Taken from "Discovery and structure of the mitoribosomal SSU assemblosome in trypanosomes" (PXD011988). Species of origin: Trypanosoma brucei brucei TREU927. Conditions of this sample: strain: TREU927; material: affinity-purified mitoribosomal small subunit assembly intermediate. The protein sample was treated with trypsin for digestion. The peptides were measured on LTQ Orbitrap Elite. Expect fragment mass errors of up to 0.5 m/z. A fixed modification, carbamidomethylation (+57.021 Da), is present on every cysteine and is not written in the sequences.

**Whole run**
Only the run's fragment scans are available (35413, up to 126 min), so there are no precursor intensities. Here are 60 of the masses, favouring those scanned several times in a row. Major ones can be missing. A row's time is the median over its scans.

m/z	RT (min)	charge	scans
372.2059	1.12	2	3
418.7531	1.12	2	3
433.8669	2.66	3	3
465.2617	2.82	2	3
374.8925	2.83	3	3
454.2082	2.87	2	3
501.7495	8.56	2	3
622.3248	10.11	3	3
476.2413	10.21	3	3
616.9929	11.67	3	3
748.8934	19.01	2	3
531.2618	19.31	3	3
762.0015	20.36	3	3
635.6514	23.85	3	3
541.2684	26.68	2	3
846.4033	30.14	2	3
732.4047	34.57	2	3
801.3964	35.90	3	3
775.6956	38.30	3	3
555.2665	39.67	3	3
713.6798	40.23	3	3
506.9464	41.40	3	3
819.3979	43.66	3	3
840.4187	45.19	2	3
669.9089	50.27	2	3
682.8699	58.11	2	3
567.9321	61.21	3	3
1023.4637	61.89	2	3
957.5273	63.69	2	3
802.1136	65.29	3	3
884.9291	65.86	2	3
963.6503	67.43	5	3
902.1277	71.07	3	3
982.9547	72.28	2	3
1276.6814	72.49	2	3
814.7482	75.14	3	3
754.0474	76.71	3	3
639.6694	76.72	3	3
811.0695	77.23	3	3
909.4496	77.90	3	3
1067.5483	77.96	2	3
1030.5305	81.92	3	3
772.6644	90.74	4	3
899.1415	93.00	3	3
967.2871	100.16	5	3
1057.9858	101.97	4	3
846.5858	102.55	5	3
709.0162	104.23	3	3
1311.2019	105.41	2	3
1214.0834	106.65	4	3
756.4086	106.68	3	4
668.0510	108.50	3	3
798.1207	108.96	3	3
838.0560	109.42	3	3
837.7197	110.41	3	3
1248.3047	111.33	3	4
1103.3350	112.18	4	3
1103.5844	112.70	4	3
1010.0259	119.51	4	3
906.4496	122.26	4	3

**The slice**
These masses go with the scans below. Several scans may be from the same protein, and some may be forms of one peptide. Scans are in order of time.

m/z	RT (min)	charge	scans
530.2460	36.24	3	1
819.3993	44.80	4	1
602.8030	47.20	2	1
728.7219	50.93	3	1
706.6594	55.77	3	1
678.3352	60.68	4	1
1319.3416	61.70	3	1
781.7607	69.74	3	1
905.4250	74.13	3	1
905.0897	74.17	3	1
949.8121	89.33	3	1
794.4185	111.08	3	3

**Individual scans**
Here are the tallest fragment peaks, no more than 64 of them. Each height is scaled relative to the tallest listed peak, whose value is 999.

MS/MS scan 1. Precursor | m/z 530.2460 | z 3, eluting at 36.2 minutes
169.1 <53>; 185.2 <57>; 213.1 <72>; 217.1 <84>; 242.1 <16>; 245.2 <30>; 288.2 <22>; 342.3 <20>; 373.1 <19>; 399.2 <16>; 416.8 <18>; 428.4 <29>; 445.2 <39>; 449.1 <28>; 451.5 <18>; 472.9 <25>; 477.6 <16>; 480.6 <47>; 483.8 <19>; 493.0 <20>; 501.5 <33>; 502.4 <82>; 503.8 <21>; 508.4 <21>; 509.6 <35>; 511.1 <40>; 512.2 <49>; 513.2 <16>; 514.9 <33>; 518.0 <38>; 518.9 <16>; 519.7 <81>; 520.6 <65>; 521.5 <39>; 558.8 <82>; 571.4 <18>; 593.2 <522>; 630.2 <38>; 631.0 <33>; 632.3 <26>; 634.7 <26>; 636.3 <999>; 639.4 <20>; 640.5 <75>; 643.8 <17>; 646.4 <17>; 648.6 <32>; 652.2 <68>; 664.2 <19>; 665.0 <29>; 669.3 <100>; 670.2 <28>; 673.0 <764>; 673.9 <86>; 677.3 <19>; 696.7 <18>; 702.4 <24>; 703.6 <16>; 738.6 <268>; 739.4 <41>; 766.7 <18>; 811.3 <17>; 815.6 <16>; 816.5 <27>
Top hit: IMCFYEGLQYHK
Reliability: 90%
Alternative assignments: none close
Protein: Ubiquinol-cytochrome c reductase complex 14 kDa protein (Tb10.70.2970, Q38BH2)
Fragment matches:
- y10^2, 673.0
- y9^2, 593.2
- y11^2, 738.6
- a2, 217.1
- y8^2, 519.7
- b2, 245.2

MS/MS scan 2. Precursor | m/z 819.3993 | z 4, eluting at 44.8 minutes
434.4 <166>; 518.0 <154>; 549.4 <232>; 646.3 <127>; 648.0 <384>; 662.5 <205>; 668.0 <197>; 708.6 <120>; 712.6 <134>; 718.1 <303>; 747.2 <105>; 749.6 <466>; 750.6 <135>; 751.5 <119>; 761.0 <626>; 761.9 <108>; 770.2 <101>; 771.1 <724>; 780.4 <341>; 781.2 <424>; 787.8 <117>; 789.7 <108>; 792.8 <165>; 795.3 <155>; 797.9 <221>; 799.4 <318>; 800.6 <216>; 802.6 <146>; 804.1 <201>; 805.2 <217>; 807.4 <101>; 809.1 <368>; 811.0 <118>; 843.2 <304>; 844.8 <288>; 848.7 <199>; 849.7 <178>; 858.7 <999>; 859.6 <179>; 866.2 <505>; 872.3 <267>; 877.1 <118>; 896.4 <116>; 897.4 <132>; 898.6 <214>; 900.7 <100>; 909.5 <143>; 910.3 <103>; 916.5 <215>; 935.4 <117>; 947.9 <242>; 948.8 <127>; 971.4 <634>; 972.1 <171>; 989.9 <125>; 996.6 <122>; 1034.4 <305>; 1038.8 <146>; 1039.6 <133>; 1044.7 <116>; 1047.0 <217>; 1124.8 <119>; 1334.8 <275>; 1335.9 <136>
Top hit: HGDTLSQGVAHDTCHVPQPLEFVSLDATSR
Reliability: 90%
Alternative assignments: none close
Protein: NAD-dependent epimerase/dehydratase domain-containing protein (Tb07.26A24.1020, Q57X60)
Fragment matches:
- b16^2, 858.7
- b18^2, 971.4
- b21^3, 761.0
- y7, 749.6
- b18^3, 648.0
- b15^2, 809.1
- b29^3, 1034.4
- b23^3, 843.2
- b20^3, 718.1
- y12, 1334.8
- y5, 549.4
- y6, 662.5
- y8, 848.7
- y12^2, 668.0
- y4, 434.4
- y12 iso1, 1335.9
- y7 iso1, 750.6
- y10, 1124.8

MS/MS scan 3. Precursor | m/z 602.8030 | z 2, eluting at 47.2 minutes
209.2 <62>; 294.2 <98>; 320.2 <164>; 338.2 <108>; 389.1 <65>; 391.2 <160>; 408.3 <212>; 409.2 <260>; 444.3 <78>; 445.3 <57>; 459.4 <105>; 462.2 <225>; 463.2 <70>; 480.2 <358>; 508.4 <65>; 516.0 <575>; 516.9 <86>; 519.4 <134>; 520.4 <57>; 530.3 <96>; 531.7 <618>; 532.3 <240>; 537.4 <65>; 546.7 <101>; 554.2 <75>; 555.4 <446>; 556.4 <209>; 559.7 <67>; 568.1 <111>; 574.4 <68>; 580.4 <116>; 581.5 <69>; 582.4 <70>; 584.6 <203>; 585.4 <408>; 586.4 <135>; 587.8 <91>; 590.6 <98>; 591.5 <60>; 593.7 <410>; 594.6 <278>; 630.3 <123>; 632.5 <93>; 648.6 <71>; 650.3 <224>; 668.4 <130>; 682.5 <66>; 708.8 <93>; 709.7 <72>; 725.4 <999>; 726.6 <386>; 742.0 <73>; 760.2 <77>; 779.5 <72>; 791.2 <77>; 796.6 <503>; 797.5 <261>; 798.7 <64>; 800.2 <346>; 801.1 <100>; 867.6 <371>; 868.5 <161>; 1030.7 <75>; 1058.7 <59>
Top hit: SSYAAGLFNFK
Reliability: 99%
Alternative assignments: none close
Protein: Acyl-CoA dehydrogenase, mitochondrial, putative (Tb08.29O9.60, Q580I1)
Fragment matches:
- y6, 725.4
- y9^2, 516.0
- y7, 796.6
- y4, 555.4
- p-H2O^2, 593.7
- y6 iso1, 726.6
- y8, 867.6
- b5, 480.2
- b8, 797.5
- b4, 409.2
- b5-H2O, 462.2
- b7, 650.3
- y3, 408.3
- y4 iso1, 556.4
- b3-H2O, 320.2
- y8 iso1, 868.5
- b4-H2O, 391.2
- y5, 668.4
- b3, 338.2
- y2, 294.2
- b7-H2O, 632.5
- b5-H2O iso1, 463.2
- b8 iso1, 798.7
- b10, 1058.7

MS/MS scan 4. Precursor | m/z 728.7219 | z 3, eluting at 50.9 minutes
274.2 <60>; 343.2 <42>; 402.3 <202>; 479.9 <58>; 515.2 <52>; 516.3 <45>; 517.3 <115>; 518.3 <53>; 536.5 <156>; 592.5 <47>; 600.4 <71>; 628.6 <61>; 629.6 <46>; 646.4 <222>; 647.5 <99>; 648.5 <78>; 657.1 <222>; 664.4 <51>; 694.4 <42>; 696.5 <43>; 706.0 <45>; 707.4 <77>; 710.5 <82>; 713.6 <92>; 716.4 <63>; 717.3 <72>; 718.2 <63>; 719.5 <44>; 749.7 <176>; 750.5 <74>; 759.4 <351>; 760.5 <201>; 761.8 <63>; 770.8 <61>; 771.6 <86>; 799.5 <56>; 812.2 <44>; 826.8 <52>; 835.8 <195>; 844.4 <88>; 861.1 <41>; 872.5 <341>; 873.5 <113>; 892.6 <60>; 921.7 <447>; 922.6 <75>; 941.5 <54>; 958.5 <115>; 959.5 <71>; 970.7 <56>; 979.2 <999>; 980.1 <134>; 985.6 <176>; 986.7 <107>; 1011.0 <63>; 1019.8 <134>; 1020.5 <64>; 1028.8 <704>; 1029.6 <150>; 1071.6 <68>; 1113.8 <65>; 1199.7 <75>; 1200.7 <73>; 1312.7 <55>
Top hit: KVDGDEAENLQLLLEDVRK
Reliability: 99%
Alternative assignments: none close
Protein: Acyl-CoA dehydrogenase, mitochondrial, putative (Tb08.29O9.60, Q580I1)
Fragment matches:
- y17^2, 979.2
- y18^2, 1028.8
- y16^2, 921.7
- y6, 759.4
- y7, 872.5
- b12^2, 657.1
- y5, 646.4
- y3, 402.3
- y6 iso1, 760.5
- y14^2, 835.8
- y8, 985.6
- b10^2, 536.5
- b18^2 or y18-H2O^2, 1019.8
- b9, 958.5
- y4, 517.3
- y7 iso1, 873.5
- y8 iso1, 986.7
- y5 iso1, 647.5
- b13^2, 713.6
- b8, 844.4
- b11, 1199.7
- b11^2, 600.4
- b9 iso1, 959.5
- b10, 1071.6
- y9, 1113.8
- b9^2, 479.9
- b12, 1312.7
- b17^2, 941.5
- y4 iso1, 518.3
- b5, 515.2
- b3, 343.2

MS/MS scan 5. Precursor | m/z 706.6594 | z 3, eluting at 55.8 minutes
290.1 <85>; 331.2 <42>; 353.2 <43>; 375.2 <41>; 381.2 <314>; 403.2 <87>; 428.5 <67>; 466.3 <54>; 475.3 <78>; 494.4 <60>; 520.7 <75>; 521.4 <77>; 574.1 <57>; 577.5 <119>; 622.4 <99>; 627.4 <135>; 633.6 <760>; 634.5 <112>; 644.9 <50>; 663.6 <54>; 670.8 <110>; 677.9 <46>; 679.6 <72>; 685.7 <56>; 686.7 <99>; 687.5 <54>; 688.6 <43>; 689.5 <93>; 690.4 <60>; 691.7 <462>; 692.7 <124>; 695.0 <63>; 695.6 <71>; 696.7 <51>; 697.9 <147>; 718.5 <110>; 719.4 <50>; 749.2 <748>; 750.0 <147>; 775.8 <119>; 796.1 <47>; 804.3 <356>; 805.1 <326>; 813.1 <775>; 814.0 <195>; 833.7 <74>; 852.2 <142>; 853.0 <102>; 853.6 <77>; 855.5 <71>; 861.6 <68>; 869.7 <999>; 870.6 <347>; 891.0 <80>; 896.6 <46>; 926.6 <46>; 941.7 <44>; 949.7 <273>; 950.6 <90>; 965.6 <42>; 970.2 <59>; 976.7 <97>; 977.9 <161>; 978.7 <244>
Top hit: YGCLQDDLINAHGWWNR
Reliability: 99%
Alternative assignments: none close
Protein: Ubiquinol-cytochrome c reductase complex 14 kDa protein (Tb10.70.2970, Q38BH2)
Fragment matches:
- y14^2, 869.7
- y13^2, 813.1
- y15^3 or y10^2, 633.6
- y12^2, 749.2
- y11^2, 691.7
- b3, 381.2
- y15^2, 949.7
- y16^2, 977.9
- b7, 852.2
- y9^2, 577.5
- y5, 718.5
- b5, 622.4
- y3, 475.3
- y6, 855.5
- b4, 494.4
- y5 iso1, 719.4
- y7, 926.6
- a3, 353.2
- b8, 965.6

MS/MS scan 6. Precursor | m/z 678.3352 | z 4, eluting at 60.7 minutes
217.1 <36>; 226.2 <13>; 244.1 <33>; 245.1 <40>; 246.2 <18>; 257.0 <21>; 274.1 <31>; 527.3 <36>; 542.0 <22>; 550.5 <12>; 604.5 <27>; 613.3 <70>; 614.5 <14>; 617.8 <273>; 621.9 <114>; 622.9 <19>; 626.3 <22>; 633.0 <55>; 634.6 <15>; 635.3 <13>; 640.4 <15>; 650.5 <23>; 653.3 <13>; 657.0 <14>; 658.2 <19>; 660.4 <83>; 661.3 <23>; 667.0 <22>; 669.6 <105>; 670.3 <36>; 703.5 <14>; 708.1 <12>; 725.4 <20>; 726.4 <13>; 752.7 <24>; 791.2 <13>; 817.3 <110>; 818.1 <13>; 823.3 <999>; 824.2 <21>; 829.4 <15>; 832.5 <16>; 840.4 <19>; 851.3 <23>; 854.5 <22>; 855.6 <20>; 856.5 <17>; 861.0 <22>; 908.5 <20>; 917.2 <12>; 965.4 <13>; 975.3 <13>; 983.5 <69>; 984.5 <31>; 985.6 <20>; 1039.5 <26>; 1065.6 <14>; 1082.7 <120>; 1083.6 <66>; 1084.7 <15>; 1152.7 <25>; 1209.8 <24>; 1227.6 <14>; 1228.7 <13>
Top hit: no confident match

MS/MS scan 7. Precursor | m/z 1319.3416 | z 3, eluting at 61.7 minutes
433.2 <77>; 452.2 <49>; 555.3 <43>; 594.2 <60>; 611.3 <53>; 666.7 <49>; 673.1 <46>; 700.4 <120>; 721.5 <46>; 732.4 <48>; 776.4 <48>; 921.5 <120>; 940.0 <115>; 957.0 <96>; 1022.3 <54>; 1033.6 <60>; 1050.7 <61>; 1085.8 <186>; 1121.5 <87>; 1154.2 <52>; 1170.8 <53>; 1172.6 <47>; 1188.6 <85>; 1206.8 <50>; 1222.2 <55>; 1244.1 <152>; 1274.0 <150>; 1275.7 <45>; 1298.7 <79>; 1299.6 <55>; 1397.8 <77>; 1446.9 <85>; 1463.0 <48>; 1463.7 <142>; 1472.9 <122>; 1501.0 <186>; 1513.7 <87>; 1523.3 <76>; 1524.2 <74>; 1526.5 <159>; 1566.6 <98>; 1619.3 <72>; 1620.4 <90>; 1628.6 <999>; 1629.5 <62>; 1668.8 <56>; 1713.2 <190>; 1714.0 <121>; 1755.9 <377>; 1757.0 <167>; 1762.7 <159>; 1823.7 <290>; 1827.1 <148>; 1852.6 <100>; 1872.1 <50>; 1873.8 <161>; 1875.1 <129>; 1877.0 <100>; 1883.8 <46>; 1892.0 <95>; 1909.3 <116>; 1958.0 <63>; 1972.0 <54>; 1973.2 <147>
Top hit: no peptide assigned

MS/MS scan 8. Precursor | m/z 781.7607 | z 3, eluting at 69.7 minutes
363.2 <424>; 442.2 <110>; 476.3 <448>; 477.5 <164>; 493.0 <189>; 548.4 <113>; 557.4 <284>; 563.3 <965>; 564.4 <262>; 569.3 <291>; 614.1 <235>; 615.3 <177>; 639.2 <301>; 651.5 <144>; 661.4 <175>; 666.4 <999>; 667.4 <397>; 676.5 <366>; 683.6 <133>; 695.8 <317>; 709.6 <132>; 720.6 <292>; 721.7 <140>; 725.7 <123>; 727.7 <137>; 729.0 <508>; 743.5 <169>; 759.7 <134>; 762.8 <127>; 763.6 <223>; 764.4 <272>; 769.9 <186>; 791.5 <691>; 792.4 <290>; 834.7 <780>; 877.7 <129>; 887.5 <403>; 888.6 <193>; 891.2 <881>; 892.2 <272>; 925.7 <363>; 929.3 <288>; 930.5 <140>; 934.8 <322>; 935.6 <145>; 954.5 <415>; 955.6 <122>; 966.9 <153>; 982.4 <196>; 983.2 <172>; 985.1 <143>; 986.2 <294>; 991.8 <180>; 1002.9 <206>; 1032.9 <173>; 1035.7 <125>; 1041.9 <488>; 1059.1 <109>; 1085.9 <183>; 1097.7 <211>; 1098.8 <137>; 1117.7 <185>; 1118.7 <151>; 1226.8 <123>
Top hit: LILPHVDVPIEYYDLSITSR
Reliability: 99%
Alternative assignments: none close
Protein: Isocitrate dehydrogenase [NADP] (Tb08.10J17.710, Q580Y9)
Fragment matches:
- y5, 563.3
- b15^2, 891.2
- b14^2, 834.7
- y7, 791.5
- y12^2, 729.0
- b18^2, 1041.9
- y4, 476.3
- y3, 363.2
- y8, 954.5
- b8, 887.5
- y6, 676.5
- b16-H2O^2, 925.7
- b16^2, 934.8
- b12^2, 695.8
- y7 iso1, 792.4
- y5 iso1, 564.4
- b11^2, 614.1
- b10, 1097.7
- b8 iso1, 888.6
- b9^2, 493.0
- y4 iso1, 477.5
- b10 iso1, 1098.8
- b11, 1226.8
- y8 iso1, 955.6
- y18^2, 1059.1

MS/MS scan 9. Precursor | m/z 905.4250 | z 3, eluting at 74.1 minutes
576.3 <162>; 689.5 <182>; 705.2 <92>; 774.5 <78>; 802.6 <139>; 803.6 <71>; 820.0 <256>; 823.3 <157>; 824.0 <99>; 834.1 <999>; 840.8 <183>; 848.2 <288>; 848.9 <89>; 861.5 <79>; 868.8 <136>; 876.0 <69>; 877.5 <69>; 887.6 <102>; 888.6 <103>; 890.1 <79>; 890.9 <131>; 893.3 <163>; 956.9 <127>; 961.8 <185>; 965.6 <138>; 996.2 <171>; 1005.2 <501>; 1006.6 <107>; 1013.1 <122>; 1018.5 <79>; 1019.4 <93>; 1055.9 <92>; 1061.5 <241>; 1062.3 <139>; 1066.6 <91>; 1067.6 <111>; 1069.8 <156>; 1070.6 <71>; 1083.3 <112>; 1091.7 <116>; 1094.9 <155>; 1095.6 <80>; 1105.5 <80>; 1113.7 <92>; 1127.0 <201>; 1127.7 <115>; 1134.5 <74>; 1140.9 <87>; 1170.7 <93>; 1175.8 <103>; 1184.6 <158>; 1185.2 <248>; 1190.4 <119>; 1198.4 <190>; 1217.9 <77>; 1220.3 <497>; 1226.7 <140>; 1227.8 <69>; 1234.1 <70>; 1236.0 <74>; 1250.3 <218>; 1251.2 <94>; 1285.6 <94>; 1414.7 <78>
Top hit: CNADMLSLIGHSGMCTYLLSAVGDK selected as M+1
Reliability: 98%
Alternative assignments: none close
Protein: Acyl-CoA dehydrogenase, mitochondrial, putative (Tb08.29O9.60, Q580I1)
Fragment matches:
- y19^2, 1005.2
- y23^2, 1220.3
- y15^2, 820.0
- b22^2, 1198.4
- y18^2, 961.8
- y7, 689.5
- y6, 576.3
- y22^2 or a11, 1184.6
- b19^2, 1069.8
- y11, 1226.7
- y8, 802.6
- y9, 965.6
- b18^2, 1013.1
- b6, 705.2
- y10, 1066.6
- b9, 1018.5
- b7-H2O, 774.5
- y13, 1414.7
- b23-H2O^2, 1217.9
- y8 iso1, 803.6
- a8, 877.5
- y11 iso1, 1227.8

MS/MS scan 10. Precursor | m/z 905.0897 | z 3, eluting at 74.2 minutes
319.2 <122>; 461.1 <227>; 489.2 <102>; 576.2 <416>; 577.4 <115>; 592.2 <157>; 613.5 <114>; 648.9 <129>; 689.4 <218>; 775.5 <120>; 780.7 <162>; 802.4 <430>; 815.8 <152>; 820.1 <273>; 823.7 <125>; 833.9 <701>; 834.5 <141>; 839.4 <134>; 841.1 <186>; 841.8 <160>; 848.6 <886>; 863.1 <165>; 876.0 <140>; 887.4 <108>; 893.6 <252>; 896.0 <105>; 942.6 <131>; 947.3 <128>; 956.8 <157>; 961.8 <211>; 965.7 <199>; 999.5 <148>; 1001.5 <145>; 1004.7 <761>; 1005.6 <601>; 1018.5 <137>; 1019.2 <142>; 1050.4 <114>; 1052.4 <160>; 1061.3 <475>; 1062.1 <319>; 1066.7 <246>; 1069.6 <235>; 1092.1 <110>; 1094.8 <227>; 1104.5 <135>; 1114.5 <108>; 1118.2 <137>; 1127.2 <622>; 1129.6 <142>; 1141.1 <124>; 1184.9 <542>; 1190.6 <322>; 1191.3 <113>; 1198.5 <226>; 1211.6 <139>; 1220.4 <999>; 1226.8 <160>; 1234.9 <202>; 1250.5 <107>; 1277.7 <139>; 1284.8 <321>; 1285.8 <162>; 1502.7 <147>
Top hit: CNADMLSLIGHSGMCTYLLSAVGDK
Reliability: 99%
Alternative assignments: none close
Protein: Acyl-CoA dehydrogenase, mitochondrial, putative (Tb08.29O9.60, Q580I1)
Fragment matches:
- y23^2, 1220.4
- y16^2, 848.6
- y19^2, 1004.7
- y21^2, 1127.2
- y22^2, 1184.9
- y20^2, 1061.3
- y8, 802.4
- y6, 576.2
- y15^2, 820.1
- y10, 1066.7
- b19^2, 1069.6
- b4, 461.1
- b22^2, 1198.5
- y7, 689.4
- y18^2, 961.8
- y9, 965.7
- b23^2 or y11, 1226.8
- b5, 592.2
- b17^2, 956.8
- b9, 1018.5
- y21-H2O^2, 1118.2
- y3, 319.2
- y6 iso1, 577.4
- b8-H2O, 887.4
- y5, 489.2

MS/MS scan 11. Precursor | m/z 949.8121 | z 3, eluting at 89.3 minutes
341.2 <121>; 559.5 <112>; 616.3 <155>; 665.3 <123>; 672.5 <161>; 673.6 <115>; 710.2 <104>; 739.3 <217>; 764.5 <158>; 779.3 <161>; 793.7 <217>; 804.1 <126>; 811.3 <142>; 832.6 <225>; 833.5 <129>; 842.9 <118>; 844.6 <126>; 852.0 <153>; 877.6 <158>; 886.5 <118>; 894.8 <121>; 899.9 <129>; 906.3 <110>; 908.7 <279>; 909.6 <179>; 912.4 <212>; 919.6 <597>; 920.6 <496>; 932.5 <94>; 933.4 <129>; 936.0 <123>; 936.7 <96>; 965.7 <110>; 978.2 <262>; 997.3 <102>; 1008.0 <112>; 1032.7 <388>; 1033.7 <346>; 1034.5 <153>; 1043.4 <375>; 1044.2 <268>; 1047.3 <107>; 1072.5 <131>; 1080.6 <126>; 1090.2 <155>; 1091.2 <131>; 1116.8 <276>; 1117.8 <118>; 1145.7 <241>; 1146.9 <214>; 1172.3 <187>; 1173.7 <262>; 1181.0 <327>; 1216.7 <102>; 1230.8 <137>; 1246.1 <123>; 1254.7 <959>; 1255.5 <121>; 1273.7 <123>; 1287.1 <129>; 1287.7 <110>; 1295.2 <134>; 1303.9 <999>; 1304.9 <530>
Top hit: LQVFQFMDDHPDASAIISCIGLLTR
Reliability: 99%
Alternative assignments: none close
Protein: NAD-dependent epimerase/dehydratase domain-containing protein (Tb07.26A24.1020, Q57X60)
Fragment matches:
- y23^2 or y12, 1303.9
- y8, 919.6
- y9, 1032.7
- y19^2, 1043.4
- y21^2, 1181.0
- b16^2, 908.7
- y20^2, 1116.8
- b21^2, 1173.7
- y10, 1145.7
- y7, 832.6
- y10 iso1, 1146.9
- y6, 672.5
- b15^2, 852.0
- y7 iso1, 833.5
- b23^2, 1287.1
- b3, 341.2
- y5, 559.5
- y11, 1216.7

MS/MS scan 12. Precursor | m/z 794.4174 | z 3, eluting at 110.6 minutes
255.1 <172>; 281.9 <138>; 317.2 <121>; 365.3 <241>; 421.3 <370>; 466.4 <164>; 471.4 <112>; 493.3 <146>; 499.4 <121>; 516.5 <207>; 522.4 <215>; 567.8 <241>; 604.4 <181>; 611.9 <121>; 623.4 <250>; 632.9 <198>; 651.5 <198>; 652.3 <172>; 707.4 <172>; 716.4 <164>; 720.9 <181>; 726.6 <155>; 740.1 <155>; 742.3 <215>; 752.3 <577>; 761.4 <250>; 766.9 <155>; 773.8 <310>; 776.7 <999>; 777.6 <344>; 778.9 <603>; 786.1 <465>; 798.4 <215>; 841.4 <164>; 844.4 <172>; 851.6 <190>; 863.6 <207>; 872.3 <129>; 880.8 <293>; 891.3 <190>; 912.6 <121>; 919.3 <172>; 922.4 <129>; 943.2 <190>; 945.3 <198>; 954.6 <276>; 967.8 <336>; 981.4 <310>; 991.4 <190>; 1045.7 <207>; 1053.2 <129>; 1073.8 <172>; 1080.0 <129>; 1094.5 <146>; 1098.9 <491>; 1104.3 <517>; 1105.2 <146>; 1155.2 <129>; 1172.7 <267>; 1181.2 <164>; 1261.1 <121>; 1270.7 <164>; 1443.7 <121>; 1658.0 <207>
Top hit: NASLIDEVVVTFGNAVETTFVR
Reliability: 90%
Alternative assignments: none close
Protein: Acyl-CoA dehydrogenase, mitochondrial, putative (Tb08.29O9.60, Q580I1)
Fragment matches:
- y6, 752.3
- b21^2, 1104.3
- y20^2, 1098.9
- y3, 421.3
- b19^2, 981.4
- y5, 623.4
- y4, 522.4
- b20-H2O^2, 1045.7
- y7, 851.6
- y13^2, 720.9
- b3-H2O, 255.1
- b12-H2O, 1270.7
- y8, 922.4
- b5, 499.4
- y11-H2O^2, 611.9
- a5 or b9^2, 471.4

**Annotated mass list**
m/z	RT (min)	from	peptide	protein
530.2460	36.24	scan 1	IMCFYEGLQYHK	Ubiquinol-cytochrome c reductase complex 14 kDa protein (Q38BH2)
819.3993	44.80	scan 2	HGDTLSQGVAHDTCHVPQPLEFVSLDATSR	NAD-dependent epimerase/dehydratase domain-containing protein (Q57X60)
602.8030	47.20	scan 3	SSYAAGLFNFK	Tb08.29O9.60
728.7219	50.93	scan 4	KVDGDEAENLQLLLEDVRK	Tb08.29O9.60
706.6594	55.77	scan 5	YGCLQDDLINAHGWWNR	Ubiquinol-cytochrome c reductase complex 14 kDa protein (Q38BH2)
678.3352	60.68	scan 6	unassigned	-
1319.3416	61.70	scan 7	unassigned	-
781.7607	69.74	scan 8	LILPHVDVPIEYYDLSITSR	Tb08.10J17.710
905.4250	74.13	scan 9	CNADMLSLIGHSGMCTYLLSAVGDK selected as M+1	Tb08.29O9.60
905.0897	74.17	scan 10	CNADMLSLIGHSGMCTYLLSAVGDK	Tb08.29O9.60
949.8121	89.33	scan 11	LQVFQFMDDHPDASAIISCIGLLTR	NAD-dependent epimerase/dehydratase domain-containing protein (Q57X60)
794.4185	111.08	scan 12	NASLIDEVVVTFGNAVETTFVR	Tb08.29O9.60

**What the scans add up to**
- Scans 1 and 5: 2 peptides of Ubiquinol-cytochrome c reductase complex 14 kDa protein (Tb10.70.2970, Q38BH2). These scans cover residues 102-130 of its 201 residues.
- Scans 2 and 11: 2 peptides of NAD-dependent epimerase/dehydratase domain-containing protein (Tb07.26A24.1020, Q57X60). These scans cover residues 56-110 of its 292 residues.
- Scans 3, 4, 9, 10 and 12: 4 peptides of Acyl-CoA dehydrogenase, mitochondrial, putative (Tb08.29O9.60, Q580I1). These scans cover residues 16-26, 39-57, 95-119 and 406-427 of its 519 residues.